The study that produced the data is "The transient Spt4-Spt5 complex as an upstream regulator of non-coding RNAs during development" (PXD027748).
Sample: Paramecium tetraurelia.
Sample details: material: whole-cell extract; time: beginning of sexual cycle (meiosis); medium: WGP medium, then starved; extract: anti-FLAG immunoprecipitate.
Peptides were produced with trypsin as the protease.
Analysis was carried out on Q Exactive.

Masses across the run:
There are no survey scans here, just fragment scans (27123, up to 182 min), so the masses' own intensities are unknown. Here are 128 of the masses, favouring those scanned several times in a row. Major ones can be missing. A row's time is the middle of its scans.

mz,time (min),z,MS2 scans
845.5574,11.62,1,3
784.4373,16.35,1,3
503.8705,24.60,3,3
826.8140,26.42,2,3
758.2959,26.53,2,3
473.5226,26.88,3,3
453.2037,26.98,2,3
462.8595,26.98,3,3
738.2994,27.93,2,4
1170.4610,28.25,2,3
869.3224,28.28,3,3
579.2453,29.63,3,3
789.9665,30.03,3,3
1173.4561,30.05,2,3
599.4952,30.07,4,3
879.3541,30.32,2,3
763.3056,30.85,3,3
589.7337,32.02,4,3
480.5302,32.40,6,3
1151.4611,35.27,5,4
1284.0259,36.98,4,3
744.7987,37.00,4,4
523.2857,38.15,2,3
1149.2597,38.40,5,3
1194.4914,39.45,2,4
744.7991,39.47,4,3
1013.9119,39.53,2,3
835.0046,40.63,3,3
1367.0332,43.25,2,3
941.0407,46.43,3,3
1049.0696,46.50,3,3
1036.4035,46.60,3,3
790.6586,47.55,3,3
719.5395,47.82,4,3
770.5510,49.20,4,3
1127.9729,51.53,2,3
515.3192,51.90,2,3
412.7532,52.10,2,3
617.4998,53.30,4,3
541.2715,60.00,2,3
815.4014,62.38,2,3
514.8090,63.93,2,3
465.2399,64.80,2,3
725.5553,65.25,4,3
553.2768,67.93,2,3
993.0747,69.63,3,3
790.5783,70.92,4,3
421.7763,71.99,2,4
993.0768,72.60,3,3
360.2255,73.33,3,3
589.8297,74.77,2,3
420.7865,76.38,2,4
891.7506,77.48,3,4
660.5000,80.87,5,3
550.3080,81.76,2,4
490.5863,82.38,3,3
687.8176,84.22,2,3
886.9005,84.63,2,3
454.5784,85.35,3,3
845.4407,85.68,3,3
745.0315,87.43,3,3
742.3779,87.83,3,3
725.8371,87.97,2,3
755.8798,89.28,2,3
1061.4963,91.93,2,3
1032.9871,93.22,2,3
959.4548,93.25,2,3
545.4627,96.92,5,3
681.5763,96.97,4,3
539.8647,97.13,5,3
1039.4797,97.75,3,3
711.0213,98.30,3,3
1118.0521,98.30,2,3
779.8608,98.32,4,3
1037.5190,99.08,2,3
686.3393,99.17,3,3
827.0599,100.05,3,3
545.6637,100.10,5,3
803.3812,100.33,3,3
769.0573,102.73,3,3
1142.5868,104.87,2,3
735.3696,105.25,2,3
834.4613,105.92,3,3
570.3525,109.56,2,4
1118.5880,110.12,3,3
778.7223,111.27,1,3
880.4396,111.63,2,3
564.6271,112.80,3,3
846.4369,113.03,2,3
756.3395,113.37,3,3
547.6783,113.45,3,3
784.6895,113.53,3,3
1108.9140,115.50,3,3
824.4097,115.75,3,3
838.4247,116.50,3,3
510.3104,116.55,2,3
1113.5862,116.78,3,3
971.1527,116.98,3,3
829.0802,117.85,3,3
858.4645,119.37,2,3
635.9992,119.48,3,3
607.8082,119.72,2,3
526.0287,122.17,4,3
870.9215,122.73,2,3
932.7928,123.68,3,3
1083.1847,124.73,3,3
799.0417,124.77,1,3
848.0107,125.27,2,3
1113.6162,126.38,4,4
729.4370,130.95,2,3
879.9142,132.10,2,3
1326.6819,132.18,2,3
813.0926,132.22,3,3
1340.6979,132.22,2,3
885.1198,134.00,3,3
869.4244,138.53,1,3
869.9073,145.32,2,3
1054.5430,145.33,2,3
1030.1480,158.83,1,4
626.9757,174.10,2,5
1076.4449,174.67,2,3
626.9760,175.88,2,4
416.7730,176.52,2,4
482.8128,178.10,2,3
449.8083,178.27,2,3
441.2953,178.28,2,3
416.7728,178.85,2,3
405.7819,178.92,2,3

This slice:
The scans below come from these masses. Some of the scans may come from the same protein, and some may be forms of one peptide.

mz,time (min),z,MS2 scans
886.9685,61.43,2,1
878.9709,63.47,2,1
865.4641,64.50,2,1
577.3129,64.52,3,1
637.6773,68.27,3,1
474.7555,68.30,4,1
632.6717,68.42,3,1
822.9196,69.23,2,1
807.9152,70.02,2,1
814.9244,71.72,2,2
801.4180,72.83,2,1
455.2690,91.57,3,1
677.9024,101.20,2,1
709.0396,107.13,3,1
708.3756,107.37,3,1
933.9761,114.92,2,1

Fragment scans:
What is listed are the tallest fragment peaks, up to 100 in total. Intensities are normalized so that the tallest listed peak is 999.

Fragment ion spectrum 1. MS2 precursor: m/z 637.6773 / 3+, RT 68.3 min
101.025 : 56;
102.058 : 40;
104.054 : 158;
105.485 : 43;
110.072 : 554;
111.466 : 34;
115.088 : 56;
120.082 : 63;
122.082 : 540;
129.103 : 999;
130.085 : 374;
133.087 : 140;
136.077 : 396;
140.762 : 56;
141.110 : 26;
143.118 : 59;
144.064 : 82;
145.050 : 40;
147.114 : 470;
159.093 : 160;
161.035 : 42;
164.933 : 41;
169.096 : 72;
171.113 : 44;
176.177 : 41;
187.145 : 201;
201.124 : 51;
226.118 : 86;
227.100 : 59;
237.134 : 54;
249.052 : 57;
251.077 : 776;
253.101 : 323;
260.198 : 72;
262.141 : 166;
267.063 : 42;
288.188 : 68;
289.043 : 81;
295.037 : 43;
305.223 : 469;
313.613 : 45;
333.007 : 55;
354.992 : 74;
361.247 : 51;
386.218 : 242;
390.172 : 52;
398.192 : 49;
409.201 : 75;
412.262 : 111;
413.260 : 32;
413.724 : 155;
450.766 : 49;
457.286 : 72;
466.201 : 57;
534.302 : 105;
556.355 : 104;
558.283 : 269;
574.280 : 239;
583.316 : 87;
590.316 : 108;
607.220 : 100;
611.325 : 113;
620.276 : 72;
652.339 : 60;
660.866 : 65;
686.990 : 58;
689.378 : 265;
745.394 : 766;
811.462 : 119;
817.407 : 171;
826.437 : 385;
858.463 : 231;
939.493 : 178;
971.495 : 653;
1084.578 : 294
Best match: TIRYPNPEIHVNDTLK with an M+1 precursor
Est. probability: 99%
From: Uncharacterized protein (GSPATT00017030001, A0DHZ2)
Assignments: 129.103 (y1-H2O) | 745.394 (b6) | 971.495 (b8) | 110.072 (imm(H)) | 147.114 (y1) | 136.077 (imm(Y)) | 826.437 (y7) | 130.085 (y1-NH3) | 1084.578 (b9) | 689.378 (y6) | 187.145 (a2) | 817.407 (b14-NH3²⁺) | 413.724 (y7²⁺) | 611.325 (b10²⁺) | 590.316 (y5) | 534.302 (b4) | 583.316 (y10²⁺) | 260.198 (y2) | 660.866 (b11²⁺) | 652.339 (b11-NH3²⁺) | 237.134 (int. HV) | 361.247 (y3)

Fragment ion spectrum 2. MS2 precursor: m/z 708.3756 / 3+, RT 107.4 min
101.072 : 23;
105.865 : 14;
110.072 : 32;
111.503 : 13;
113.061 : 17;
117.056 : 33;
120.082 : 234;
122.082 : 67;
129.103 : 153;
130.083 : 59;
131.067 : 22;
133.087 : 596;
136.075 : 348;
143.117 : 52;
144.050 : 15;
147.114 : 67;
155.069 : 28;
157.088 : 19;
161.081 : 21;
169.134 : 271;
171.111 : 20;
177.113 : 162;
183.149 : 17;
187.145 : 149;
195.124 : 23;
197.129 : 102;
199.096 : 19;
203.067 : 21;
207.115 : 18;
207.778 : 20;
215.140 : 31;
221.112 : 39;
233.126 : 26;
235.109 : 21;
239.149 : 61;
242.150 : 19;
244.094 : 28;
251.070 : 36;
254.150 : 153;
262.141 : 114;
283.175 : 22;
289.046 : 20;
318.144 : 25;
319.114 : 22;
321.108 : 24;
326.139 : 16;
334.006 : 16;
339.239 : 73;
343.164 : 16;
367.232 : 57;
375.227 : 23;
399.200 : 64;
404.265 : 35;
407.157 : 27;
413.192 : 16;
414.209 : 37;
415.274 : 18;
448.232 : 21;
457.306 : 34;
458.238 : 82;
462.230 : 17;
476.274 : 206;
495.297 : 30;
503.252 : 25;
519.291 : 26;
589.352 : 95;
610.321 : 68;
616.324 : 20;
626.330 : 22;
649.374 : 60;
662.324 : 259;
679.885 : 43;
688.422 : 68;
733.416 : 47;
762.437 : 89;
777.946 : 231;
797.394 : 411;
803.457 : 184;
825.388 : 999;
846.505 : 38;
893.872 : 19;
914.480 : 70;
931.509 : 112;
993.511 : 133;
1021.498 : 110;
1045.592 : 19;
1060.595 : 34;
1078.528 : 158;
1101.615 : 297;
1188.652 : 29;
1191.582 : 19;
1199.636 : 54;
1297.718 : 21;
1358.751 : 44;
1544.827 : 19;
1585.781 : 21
Best match: VRSDFGYPVGLQDVITIDK with an M+1 precursor
Est. probability: 99%
From: Uncharacterized protein (GSPATT00017030001, A0DHZ2)
Assignments: 825.388 (b7) | 797.394 (a7) | 136.075 (imm(Y)) | 1101.615 (y10) | 169.134 (int. PV-CO) | 662.324 (b6) | 120.082 (imm(F)) | 476.274 (y4) | 803.457 (y7) | 1078.528 (b10) | 129.103 (y1-H2O) | 254.150 (int. PVG) | 187.145 (int. IT-CO) | 993.511 (a9) | 262.141 (y2) | 931.509 (y8) | 1021.498 (b9) | 197.129 (int. PV) | 589.352 (y5) | 458.238 (b4) | 914.480 (y8-NH3) | 610.321 (int. PVGLQD) | 688.422 (y6) | 147.114 (y1) | 239.149 (b2-NH3) | 649.374 (y12²⁺) | 367.232 (int. PVGL) | 221.112 (b4-NH3²⁺) | 215.140 (int. IT) | 244.094 (int. QD) | 407.157 (int. SDFG) | 318.144 (int. GYP) | 375.227 (y3) | 101.072 (imm(Q)) | 203.067 (int. SD) | 1297.718 (y12) | 242.150 (int. LQ) | 413.192 (b7²⁺)

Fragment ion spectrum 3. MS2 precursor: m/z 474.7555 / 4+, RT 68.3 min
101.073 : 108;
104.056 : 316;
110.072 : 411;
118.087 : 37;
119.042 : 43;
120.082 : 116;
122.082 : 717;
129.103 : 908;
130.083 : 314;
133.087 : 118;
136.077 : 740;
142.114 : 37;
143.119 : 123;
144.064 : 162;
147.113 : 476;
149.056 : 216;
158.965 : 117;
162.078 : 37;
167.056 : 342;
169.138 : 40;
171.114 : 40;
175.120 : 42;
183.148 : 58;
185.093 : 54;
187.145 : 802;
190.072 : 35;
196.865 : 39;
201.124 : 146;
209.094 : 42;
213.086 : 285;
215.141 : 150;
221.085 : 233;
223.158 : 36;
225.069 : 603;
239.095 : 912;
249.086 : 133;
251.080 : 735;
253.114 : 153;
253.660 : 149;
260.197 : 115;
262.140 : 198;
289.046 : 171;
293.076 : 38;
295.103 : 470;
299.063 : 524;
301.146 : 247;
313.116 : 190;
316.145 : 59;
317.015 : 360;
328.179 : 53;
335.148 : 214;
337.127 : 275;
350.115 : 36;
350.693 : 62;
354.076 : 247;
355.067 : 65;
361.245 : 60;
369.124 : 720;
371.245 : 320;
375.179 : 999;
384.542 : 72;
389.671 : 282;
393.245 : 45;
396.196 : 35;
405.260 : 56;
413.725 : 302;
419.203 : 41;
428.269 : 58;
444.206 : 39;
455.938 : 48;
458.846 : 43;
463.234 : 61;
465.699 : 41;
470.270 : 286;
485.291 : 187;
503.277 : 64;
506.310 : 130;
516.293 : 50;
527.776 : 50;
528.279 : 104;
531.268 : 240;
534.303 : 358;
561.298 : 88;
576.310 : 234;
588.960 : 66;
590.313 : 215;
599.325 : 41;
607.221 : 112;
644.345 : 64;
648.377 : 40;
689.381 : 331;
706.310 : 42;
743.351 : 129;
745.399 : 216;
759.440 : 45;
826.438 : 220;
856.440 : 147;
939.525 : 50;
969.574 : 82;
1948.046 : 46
Best match: TIRYPNPDIHVNDTLK
Est. probability: 99%
From: a variant or close relative of Uncharacterized protein (GSPATT00017030001, A0DHZ2)
Assignments: 129.103 (y1-H2O) | 187.145 (a2) | 136.077 (imm(Y)) | 147.113 (y1) | 110.072 (imm(H)) | 534.303 (b4) | 689.381 (y6) | 371.245 (b3) | 413.725 (y7²⁺) | 470.270 (y8²⁺) | 531.268 (int. RYPN) | 576.310 (y10²⁺) | 826.438 (y7) | 745.399 (b6) | 590.313 (y5) | 215.141 (b2) | 506.310 (a4) | 260.197 (y2) | 561.298 (y14³⁺) | 384.542 (y10³⁺) | 463.234 (int. PDIH) | 361.245 (y3) | 527.776 (y9²⁺) | 939.525 (y8) | 516.293 (b4-H2O)

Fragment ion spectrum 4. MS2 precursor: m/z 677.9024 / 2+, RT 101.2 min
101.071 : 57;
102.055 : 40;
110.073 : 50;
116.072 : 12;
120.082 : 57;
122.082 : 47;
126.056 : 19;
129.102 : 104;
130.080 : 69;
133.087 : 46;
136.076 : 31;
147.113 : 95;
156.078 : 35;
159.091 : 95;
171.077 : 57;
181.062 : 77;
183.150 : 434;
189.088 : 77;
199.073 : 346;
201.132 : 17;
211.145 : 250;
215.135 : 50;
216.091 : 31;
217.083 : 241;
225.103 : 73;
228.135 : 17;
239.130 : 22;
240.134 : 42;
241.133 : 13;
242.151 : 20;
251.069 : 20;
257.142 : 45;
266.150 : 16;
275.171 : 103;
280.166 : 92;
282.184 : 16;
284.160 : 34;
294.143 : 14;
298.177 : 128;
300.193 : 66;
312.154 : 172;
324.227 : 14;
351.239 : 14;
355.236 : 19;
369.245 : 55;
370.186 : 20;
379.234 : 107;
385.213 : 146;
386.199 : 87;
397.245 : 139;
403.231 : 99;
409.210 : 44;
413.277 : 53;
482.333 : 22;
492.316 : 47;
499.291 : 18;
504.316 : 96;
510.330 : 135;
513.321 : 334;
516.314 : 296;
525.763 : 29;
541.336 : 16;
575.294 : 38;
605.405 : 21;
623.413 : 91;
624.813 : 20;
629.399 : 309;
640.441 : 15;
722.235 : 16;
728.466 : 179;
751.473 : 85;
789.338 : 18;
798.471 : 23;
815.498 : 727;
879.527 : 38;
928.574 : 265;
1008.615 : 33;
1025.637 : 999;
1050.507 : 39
Best match: ESIPLSVILQQK
Est. probability: 99%
From: Uncharacterized protein (GSPATT00017030001, A0DHZ2)
Assignments: 1025.637 (y9) | 815.498 (y7) | 183.150 (int. IP-CO) | 199.073 (b2-H2O) | 513.321 (y9²⁺) | 629.399 (y5) | 516.314 (y4) | 211.145 (int. IP) | 217.083 (b2) | 728.466 (y6) | 312.154 (b3-H2O) | 397.245 (int. PLSV) | 510.330 (int. PLSVI) | 298.177 (int. SIP) | 129.102 (y1-H2O) | 275.171 (y2) | 403.231 (y3) | 504.316 (y9-H2O²⁺) | 147.113 (y1) | 280.166 (int. SIP-H2O) | 623.413 (int. PLSVIL) | 189.088 (a2) | 300.193 (int. LSV) | 101.071 (imm(Q)) | 413.277 (int. LSVI) | 409.210 (b4-H2O) | 102.055 (a1) | 1008.615 (y9-NH3) | 798.471 (y7-NH3) | 242.151 (int. LQ) | 355.236 (int. ILQ) | 499.291 (y4-NH3) | 282.184 (int. LSV-H2O) | 324.227 (int. IPL)

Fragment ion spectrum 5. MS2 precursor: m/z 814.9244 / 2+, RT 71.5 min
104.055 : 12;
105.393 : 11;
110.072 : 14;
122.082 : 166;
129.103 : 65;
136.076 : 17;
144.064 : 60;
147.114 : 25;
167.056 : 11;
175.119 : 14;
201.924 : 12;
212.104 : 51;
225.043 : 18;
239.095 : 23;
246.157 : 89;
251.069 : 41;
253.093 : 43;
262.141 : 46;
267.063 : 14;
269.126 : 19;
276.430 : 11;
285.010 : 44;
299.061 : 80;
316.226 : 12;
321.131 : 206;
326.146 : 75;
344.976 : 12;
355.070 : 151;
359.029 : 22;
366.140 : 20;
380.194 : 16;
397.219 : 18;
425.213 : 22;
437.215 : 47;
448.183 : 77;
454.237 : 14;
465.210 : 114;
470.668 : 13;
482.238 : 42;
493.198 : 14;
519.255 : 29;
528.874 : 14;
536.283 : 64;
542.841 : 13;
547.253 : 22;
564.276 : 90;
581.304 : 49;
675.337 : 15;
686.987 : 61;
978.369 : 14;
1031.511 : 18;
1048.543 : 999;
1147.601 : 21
Best match: VGPNNVPYIVTNDAR
Est. probability: 90%
From: a variant or close relative of Uncharacterized protein (GSPATT00017030001, A0DHZ2)
Assignments: 1048.543 (y9) | 465.210 (b5-NH3) | 564.276 (b6-NH3) | 246.157 (y2) | 326.146 (int. PNN) | 129.103 (a2) | 212.104 (int. PN) | 581.304 (b6) | 482.238 (b5) | 425.213 (int. PNNV) | 1147.601 (y10) | 269.126 (int. GPN) | 1031.511 (y9-NH3) | 136.076 (imm(Y)) | 675.337 (y6) | 175.119 (y1)

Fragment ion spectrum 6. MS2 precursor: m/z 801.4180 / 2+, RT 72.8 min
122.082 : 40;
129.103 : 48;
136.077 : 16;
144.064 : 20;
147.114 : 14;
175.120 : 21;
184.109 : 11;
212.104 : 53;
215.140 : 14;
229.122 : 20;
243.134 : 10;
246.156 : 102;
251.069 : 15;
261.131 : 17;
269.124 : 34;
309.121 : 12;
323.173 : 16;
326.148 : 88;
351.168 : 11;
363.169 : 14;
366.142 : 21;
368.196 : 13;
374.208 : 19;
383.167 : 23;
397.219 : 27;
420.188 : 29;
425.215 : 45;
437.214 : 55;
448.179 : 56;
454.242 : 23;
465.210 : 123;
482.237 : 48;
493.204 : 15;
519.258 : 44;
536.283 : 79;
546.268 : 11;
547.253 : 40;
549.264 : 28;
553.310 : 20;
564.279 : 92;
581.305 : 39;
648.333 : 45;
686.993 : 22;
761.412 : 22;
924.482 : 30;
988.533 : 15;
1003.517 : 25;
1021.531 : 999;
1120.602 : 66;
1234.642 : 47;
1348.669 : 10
Best match: VGPNNVPYIVTSDAR
Est. probability: 99%
From: a variant or close relative of Uncharacterized protein (GSPATT00017030001, A0DHZ2)
Assignments: 1021.531 (y9) | 465.210 (b5-NH3) | 246.156 (y2) | 564.279 (b6-NH3) | 326.148 (int. PNN) | 1120.602 (y10) | 212.104 (int. PN) | 482.237 (b5) | 129.103 (a2) | 1234.642 (y11) | 425.215 (int. PNNV) | 648.333 (y6) | 581.305 (b6) | 269.124 (int. GPN) | 924.482 (y8) | 549.264 (y5) | 1003.517 (y9-H2O) | 454.242 (a5) | 383.167 (int. GPNN) | 761.412 (y7) | 175.120 (y1) | 553.310 (a6) | 374.208 (int. PYI) | 136.077 (imm(Y)) | 368.196 (b4) | 351.168 (b4-NH3) | 184.109 (int. PN-CO)

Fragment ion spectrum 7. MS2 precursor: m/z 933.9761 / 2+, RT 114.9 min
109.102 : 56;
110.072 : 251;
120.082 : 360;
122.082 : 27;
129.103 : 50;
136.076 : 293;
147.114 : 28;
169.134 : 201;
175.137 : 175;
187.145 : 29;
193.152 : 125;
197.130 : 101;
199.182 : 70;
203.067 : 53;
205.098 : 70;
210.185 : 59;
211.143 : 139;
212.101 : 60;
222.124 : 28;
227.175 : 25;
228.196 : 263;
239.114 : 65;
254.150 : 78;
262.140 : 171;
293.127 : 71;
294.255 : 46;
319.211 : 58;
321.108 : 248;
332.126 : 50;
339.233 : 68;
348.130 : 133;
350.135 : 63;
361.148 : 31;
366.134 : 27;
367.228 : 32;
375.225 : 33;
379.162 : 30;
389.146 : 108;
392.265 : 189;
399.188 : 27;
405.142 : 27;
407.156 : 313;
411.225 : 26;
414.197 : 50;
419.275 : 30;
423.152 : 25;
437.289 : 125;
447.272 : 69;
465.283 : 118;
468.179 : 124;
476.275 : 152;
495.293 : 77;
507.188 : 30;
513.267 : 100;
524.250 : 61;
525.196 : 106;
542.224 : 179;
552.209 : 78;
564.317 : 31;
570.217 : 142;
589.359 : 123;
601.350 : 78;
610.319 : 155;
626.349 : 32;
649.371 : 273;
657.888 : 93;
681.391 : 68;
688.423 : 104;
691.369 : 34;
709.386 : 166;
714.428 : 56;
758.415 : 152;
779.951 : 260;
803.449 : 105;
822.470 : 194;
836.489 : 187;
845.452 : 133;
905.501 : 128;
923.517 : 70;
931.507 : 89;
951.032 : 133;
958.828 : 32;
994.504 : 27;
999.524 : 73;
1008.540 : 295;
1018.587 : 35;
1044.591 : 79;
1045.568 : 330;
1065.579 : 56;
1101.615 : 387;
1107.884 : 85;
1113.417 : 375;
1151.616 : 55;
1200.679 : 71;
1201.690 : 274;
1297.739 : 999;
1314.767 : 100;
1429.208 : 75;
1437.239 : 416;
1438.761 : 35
Best match: SDFGYPVGLQDVITIDK
Est. probability: 99%
From: Uncharacterized protein (GSPATT00017030001, A0DHZ2)
Assignments: 1297.739 (y12) | 1101.615 (y10) | 120.082 (imm(F)) | 407.156 (b4) | 136.076 (imm(Y)) | 649.371 (y12²⁺) | 542.224 (a5) | 262.140 (y2) | 610.319 (int. PVGLQD) | 476.275 (y4) | 570.217 (b5) | 589.359 (y5) | 389.146 (b4-H2O) | 803.449 (y7) | 688.423 (y6) | 931.507 (y8) | 1044.591 (y9) | 552.209 (b5-H2O) | 254.150 (int. PVG) | 495.293 (int. PVGLQ) | 1200.679 (y11) | 350.135 (b3) | 203.067 (b2) | 332.126 (b3-H2O) | 129.103 (y1-H2O) | 414.197 (int. GLQD) | 375.225 (y3) | 379.162 (a4) | 147.114 (y1)

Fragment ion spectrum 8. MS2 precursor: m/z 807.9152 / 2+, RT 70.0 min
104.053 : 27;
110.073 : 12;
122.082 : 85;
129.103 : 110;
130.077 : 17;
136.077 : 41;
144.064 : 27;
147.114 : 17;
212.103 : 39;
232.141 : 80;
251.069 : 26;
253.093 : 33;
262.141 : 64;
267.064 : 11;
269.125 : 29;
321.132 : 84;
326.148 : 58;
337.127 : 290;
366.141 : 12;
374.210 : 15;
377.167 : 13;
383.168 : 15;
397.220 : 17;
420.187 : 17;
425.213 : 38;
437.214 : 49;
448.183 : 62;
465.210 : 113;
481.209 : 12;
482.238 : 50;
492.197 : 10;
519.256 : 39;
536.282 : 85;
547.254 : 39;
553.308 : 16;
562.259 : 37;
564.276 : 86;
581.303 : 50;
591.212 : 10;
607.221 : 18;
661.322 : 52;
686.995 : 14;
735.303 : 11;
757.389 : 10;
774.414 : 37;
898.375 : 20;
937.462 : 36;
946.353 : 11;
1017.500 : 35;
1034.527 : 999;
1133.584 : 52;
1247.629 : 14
Best match: VGPNNVPYIVTNDGR
Est. probability: 99%
From: a variant or close relative of Uncharacterized protein (GSPATT00017030001, A0DHZ2)
Assignments: 1034.527 (y9) | 465.210 (b5-NH3) | 129.103 (a2) | 564.276 (b6-NH3) | 232.141 (y2) | 326.148 (int. PNN) | 661.322 (y6) | 1133.584 (y10) | 482.238 (b5) | 581.303 (b6) | 136.077 (imm(Y)) | 212.103 (int. PN) | 425.213 (int. PNNV) | 774.414 (y7) | 562.259 (y5) | 937.462 (y8) | 1017.500 (y9-NH3) | 269.125 (int. GPN) | 553.308 (a6) | 383.168 (int. GPNN) | 374.210 (int. PYI) | 1247.629 (y11) | 757.389 (y7-NH3)

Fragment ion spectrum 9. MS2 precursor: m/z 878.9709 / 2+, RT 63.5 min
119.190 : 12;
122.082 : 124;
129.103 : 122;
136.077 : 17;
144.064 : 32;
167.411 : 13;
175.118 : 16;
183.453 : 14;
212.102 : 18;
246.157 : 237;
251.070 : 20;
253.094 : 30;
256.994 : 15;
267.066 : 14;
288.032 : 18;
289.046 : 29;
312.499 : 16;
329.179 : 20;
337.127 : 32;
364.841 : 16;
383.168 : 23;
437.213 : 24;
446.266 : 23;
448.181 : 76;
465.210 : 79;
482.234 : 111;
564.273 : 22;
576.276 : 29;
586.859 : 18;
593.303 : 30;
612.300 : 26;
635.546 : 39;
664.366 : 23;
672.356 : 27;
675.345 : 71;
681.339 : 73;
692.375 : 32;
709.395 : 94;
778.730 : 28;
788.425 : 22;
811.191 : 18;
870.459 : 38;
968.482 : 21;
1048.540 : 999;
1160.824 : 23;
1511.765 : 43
Compared with scan 5, this peptide measures about 128.09 Da heavier. Shared peaks include that scan's y1, y2, y6 and y9. Moved by the same mass: that scan's b6 to 709.395 (b7 here).
Best match: KVGPNNVPYIVTNDAR
Est. probability: 90%
From: a variant or close relative of Uncharacterized protein (GSPATT00017030001, A0DHZ2)
Assignments: 1048.540 (y9) | 246.157 (y2) | 709.395 (b7) | 675.345 (y6) | 1511.765 (b14) | 870.459 (precursor-NH3²⁺) | 692.375 (b7-NH3) | 593.303 (b6-NH3) | 576.276 (y5) | 383.168 (int. GPNN) | 788.425 (y7) | 212.102 (int. PN) | 136.077 (imm(Y)) | 175.118 (y1)

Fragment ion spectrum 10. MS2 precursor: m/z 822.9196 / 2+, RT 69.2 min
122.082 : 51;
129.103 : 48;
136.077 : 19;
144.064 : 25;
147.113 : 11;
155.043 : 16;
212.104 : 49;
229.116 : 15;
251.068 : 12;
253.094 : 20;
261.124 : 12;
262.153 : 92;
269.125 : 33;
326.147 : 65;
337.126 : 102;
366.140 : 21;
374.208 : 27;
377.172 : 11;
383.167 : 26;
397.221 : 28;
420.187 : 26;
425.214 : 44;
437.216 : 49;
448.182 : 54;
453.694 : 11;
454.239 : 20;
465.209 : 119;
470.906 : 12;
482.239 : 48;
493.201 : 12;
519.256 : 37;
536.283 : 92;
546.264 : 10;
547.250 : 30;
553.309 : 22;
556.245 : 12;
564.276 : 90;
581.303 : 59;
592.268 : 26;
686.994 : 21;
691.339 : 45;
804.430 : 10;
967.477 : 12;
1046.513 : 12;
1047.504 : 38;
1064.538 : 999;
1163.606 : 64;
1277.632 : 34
Best match: VGPNNVPYIVTNDSR
Est. probability: 99%
From: Uncharacterized protein (GSPATT00017030001, A0DHZ2)
Assignments: 1064.538 (y9) | 465.209 (b5-NH3) | 262.153 (y2) | 564.276 (b6-NH3) | 326.147 (int. PNN) | 1163.606 (y10) | 581.303 (b6) | 212.104 (int. PN) | 482.239 (b5) | 129.103 (a2) | 691.339 (y6) | 425.214 (int. PNNV) | 1047.504 (y9-NH3) | 1277.632 (y11) | 269.125 (int. GPN) | 374.208 (int. PYI) | 592.268 (y5) | 383.167 (int. GPNN) | 553.309 (a6) | 454.239 (a5) | 136.077 (imm(Y)) | 1046.513 (y9-H2O) | 967.477 (y8) | 261.124 (int. PY) | 377.172 (y3) | 804.430 (y7)

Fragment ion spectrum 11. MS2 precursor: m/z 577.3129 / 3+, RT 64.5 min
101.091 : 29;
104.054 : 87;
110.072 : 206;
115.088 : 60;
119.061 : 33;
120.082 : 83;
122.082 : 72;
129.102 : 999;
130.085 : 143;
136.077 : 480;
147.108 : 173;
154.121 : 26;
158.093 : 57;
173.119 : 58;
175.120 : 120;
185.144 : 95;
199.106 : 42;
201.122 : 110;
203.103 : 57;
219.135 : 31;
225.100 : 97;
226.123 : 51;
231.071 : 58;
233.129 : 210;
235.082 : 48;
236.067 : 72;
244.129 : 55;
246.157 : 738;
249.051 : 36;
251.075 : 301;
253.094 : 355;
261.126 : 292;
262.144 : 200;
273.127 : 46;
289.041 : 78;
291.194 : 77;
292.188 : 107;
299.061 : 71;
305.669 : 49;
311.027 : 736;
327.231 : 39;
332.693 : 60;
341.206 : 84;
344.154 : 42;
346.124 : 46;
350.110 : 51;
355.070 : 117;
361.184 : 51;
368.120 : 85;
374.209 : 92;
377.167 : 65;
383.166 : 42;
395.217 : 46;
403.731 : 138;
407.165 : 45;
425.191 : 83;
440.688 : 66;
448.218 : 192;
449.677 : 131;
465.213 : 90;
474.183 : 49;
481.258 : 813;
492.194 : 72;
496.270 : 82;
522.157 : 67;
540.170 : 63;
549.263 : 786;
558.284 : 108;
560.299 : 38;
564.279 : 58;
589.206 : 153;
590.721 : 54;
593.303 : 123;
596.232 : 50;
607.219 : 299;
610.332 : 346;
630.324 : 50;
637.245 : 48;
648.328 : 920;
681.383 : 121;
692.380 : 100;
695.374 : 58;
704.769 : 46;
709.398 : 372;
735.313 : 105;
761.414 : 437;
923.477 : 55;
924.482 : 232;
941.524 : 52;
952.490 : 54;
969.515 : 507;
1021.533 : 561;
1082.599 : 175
Against scan 6, this peptide measures about 128.10 Da heavier. Recurring here: scan 6's y1, y2, y5, y6, y7, y8 and y9. Shifted by that mass: scan 6's b5 to 610.332 (b6 here), b6 to 709.398 (b7 here).
Best match: KVGPNNVPYIVTSDAR
Est. probability: 99%
From: a variant or close relative of Uncharacterized protein (GSPATT00017030001, A0DHZ2)
Assignments: 648.328 (y6) | 549.263 (y5) | 246.157 (y2) | 1021.533 (y9) | 969.515 (b9) | 136.077 (imm(Y)) | 761.414 (y7) | 709.398 (b7) | 610.332 (b6) | 261.126 (int. PY) | 924.482 (y8) | 233.129 (int. PY-CO) | 448.218 (y4) | 1082.599 (b10) | 403.731 (b8²⁺) | 593.303 (b6-NH3) | 175.120 (y1) | 201.122 (int. VT) | 692.380 (b7-NH3) | 374.209 (int. PYI) | 158.093 (y1-NH3) | 952.490 (b9-NH3) | 941.524 (a9) | 361.184 (y3) | 630.324 (y6-H2O) | 305.669 (b6²⁺) | 395.217 (b8-NH3²⁺) | 383.166 (int. GPNN) | 344.154 (y3-NH3)

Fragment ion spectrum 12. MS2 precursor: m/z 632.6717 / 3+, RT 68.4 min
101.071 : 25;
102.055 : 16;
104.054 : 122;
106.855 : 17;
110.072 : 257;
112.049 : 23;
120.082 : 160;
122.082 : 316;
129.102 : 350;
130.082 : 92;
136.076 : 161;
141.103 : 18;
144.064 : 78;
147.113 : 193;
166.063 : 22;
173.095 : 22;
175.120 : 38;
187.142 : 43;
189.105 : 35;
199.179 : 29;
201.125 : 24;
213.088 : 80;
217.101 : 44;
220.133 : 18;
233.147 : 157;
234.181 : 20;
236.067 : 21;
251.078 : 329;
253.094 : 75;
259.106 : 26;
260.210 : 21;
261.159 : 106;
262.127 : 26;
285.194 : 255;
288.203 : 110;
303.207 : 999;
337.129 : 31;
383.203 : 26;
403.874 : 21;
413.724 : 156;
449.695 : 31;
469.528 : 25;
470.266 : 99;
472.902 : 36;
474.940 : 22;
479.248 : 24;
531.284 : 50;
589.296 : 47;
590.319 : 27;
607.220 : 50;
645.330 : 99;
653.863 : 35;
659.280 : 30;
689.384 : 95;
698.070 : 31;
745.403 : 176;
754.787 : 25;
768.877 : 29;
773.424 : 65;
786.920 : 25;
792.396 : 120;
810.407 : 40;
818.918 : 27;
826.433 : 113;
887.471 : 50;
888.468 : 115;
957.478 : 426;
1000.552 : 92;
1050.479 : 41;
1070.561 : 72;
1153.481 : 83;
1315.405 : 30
The same neutral mass as scan 3, in a different charge state and at about the same time. The peaks in common include scan 3's b6, y1, y5, y6, y7, y7²⁺ and y8²⁺.
Best match: TIRYPNPDIHVNDTLK
Est. probability: 90%
From: a variant or close relative of Uncharacterized protein (GSPATT00017030001, A0DHZ2)
Assignments: 957.478 (b8) | 129.102 (y1-H2O) | 110.072 (imm(H)) | 147.113 (y1) | 745.403 (b6) | 136.076 (imm(Y)) | 413.724 (y7²⁺) | 826.433 (y7) | 470.266 (y8²⁺) | 645.330 (b11-NH3²⁺) | 689.384 (y6) | 1070.561 (b9) | 187.142 (a2) | 810.407 (b14-NH3²⁺) | 590.319 (y5) | 818.918 (b14²⁺) | 479.248 (b8²⁺)

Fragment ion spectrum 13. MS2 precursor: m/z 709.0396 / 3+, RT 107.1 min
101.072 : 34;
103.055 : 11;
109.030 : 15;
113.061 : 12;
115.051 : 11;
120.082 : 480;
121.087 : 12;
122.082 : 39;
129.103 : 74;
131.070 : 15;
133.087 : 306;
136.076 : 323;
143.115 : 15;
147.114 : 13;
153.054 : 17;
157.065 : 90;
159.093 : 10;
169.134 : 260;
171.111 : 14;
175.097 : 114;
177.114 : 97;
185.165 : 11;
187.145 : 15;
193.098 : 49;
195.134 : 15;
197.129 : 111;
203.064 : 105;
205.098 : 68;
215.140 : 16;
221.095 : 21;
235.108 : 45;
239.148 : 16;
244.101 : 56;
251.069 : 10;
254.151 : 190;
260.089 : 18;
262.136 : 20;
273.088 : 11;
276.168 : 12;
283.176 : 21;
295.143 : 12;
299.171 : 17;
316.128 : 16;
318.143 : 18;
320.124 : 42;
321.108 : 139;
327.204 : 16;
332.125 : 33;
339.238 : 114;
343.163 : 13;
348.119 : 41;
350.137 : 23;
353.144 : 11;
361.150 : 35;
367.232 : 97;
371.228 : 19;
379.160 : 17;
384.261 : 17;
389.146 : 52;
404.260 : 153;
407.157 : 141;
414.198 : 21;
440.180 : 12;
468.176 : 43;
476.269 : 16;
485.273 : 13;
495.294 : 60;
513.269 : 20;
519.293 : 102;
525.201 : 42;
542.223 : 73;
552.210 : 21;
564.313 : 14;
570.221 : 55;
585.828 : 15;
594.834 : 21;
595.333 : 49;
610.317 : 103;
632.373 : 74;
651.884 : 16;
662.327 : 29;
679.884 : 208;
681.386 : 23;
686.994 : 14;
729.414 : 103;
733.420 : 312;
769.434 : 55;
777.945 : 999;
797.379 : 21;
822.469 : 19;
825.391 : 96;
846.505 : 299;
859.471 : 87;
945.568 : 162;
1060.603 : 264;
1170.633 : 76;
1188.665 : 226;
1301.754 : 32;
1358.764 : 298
Best match: SDFGYPVGLQDVITIDKTR with an M+1 precursor
Est. probability: 99%
From: Uncharacterized protein (GSPATT00017030001, A0DHZ2)
Assignments: 777.945 (y14²⁺) | 120.082 (imm(F)) | 136.076 (imm(Y)) | 733.420 (y6) | 846.505 (y7) | 1358.764 (y12) | 1060.603 (y9) | 169.134 (int. PV-CO) | 1188.665 (y10) | 679.884 (y12²⁺) | 254.151 (int. PVG) | 945.568 (y8) | 404.260 (y3) | 407.157 (b4) | 197.129 (int. PV) | 203.064 (b2) | 610.317 (int. PVGLQD) | 729.414 (y13²⁺) | 519.293 (y4) | 367.232 (int. PVGL) | 859.471 (y15²⁺) | 1170.633 (y10-H2O) | 632.373 (y5) | 542.223 (a5) | 205.098 (int. FG) | 495.294 (int. PVGLQ) | 769.434 (y14-NH3²⁺) | 570.221 (b5) | 389.146 (b4-H2O) | 595.333 (y10²⁺+i) | 320.124 (int. DFG) | 101.072 (imm(Q)) | 332.125 (b3-H2O) | 1301.754 (y11) | 350.137 (b3) | 594.834 (y10²⁺) | 414.198 (int. GLQD) | 552.210 (b5-H2O) | 318.143 (int. GYP) | 379.160 (a4) | 299.171 (int. GLQ) | 215.140 (int. IT) | 187.145 (int. IT-CO) | 585.828 (y10-H2O²⁺) | 343.163 (int. QDV) | 276.168 (y2) | 121.087 (imm(F)+i)

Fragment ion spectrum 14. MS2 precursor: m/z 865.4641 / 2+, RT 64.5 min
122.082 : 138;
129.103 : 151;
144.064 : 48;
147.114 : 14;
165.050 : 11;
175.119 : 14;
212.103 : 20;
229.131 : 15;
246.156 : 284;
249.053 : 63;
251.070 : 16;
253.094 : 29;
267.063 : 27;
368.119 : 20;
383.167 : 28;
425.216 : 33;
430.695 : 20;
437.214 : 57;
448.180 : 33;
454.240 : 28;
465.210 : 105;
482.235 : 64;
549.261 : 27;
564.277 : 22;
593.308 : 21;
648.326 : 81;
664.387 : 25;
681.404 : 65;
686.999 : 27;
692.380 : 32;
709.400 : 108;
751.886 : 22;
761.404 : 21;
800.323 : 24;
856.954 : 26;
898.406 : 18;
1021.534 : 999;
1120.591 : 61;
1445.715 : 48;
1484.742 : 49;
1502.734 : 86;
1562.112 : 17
Same neutral mass as scan 11, in a different charge state and at about the same time. The peaks in common include scan 11's b7, y1, y2, y5, y6, y7 and y9.
Best match: KVGPNNVPYIVTSDAR
Est. probability: 99%
From: a variant or close relative of Uncharacterized protein (GSPATT00017030001, A0DHZ2)
Assignments: 1021.534 (y9) | 246.156 (y2) | 709.400 (b7) | 1502.734 (y14) | 648.326 (y6) | 681.404 (a7) | 1120.591 (y10) | 1484.742 (y14-H2O) | 1445.715 (y13) | 425.216 (int. PNNV) | 692.380 (b7-NH3) | 383.167 (int. GPNN) | 549.261 (y5) | 856.954 (precursor-NH3²⁺) | 751.886 (y14²⁺) | 593.308 (b6-NH3) | 761.404 (y7) | 212.103 (int. PN) | 229.131 (y2-NH3) | 175.119 (y1)

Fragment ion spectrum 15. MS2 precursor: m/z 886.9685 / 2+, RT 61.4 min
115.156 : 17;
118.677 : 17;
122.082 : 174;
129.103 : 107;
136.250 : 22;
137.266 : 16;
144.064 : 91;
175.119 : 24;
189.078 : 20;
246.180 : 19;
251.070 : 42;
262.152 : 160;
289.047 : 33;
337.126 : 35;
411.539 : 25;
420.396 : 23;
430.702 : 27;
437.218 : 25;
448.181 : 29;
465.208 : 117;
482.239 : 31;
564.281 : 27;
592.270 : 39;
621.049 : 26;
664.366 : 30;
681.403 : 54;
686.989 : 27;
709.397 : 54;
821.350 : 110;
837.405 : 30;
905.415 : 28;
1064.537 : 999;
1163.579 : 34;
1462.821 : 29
Compared with scan 10, the neutral mass is about 128.10 Da heavier. Recurring here: that scan's y2, y5 and y9. Moved by the same mass: scan 10's b6 to 709.397 (b7 here).
Best match: KVGPNNVPYIVTNDSR
Est. probability: 90%
From: Uncharacterized protein (GSPATT00017030001, A0DHZ2)
Assignments: 1064.537 (y9) | 262.152 (y2) | 709.397 (b7) | 681.403 (a7) | 592.270 (y5) | 175.119 (y1)

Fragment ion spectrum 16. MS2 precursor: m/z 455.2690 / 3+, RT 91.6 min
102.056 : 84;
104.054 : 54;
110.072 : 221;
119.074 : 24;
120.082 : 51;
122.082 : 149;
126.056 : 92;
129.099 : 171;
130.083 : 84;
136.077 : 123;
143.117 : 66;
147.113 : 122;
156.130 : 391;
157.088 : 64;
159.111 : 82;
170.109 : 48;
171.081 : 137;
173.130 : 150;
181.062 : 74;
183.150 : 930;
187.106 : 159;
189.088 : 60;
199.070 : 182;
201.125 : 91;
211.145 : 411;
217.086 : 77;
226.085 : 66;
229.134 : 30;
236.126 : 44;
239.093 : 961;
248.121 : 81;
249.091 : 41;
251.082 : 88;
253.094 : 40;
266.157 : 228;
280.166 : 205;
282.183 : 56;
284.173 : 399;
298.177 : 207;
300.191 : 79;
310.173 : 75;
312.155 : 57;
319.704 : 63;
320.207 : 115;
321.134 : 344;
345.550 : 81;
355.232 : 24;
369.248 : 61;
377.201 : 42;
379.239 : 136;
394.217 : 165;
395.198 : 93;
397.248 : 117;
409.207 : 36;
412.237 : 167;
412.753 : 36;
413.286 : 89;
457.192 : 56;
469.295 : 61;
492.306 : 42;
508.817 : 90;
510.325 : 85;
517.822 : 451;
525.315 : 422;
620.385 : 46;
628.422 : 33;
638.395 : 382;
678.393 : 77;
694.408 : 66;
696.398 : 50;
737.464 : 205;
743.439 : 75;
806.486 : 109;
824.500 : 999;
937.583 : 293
Best match: ESIPLSVILQHK
Est. probability: 99%
From: a variant or close relative of Uncharacterized protein (GSPATT00017030001, A0DHZ2)
Assignments: 824.500 (y7) | 517.822 (y9²⁺) | 525.315 (y4) | 284.173 (y2) | 638.395 (y5) | 937.583 (y8) | 110.072 (imm(H)) | 298.177 (int. SIP) | 280.166 (int. SIP-H2O) | 737.464 (y6) | 199.070 (b2-H2O) | 412.237 (y3) | 394.217 (y3-H2O) | 147.113 (y1) | 397.248 (int. PLSV) | 806.486 (y7-H2O) | 508.817 (y9-H2O²⁺) | 102.056 (a1) | 345.550 (y9³⁺) | 300.191 (int. LSV) | 217.086 (b2) | 319.704 (y5²⁺) | 469.295 (y8²⁺) | 189.088 (a2) | 312.155 (b3-H2O) | 282.183 (int. LSV-H2O) | 409.207 (b4-H2O) | 412.753 (y7²⁺) | 355.232 (int. ILQ)

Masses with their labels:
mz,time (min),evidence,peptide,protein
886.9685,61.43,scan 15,KVGPNNVPYIVTNDSR,Uncharacterized protein (A0DHZ2)
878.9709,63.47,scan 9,KVGPNNVPYIVTNDAR,a variant or close relative of Uncharacterized protein (A0DHZ2)
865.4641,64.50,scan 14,KVGPNNVPYIVTSDAR,a variant or close relative of Uncharacterized protein (A0DHZ2)
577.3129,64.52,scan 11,KVGPNNVPYIVTSDAR,a variant or close relative of Uncharacterized protein (A0DHZ2)
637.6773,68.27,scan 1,TIRYPNPEIHVNDTLK with an M+1 precursor,Uncharacterized protein (A0DHZ2)
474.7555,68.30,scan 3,TIRYPNPDIHVNDTLK,a variant or close relative of Uncharacterized protein (A0DHZ2)
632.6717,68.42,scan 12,TIRYPNPDIHVNDTLK,a variant or close relative of Uncharacterized protein (A0DHZ2)
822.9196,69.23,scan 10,VGPNNVPYIVTNDSR,Uncharacterized protein (A0DHZ2)
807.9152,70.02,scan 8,VGPNNVPYIVTNDGR,a variant or close relative of Uncharacterized protein (A0DHZ2)
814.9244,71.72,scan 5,VGPNNVPYIVTNDAR,a variant or close relative of Uncharacterized protein (A0DHZ2)
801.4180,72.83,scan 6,VGPNNVPYIVTSDAR,a variant or close relative of Uncharacterized protein (A0DHZ2)
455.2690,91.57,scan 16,ESIPLSVILQHK,a variant or close relative of Uncharacterized protein (A0DHZ2)
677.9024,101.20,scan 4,ESIPLSVILQQK,Uncharacterized protein (A0DHZ2)
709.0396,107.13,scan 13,SDFGYPVGLQDVITIDKTR with an M+1 precursor,Uncharacterized protein (A0DHZ2)
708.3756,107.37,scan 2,VRSDFGYPVGLQDVITIDK with an M+1 precursor,Uncharacterized protein (A0DHZ2)
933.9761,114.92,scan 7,SDFGYPVGLQDVITIDK,Uncharacterized protein (A0DHZ2)

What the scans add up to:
- Scans 1, 2, 3, 4, 5, 6, 7, 8, 9, 10, 11, 12, 13, 14, 15 and 16: 14 peptides of Uncharacterized protein (GSPATT00017030001, A0DHZ2) or of its close relatives.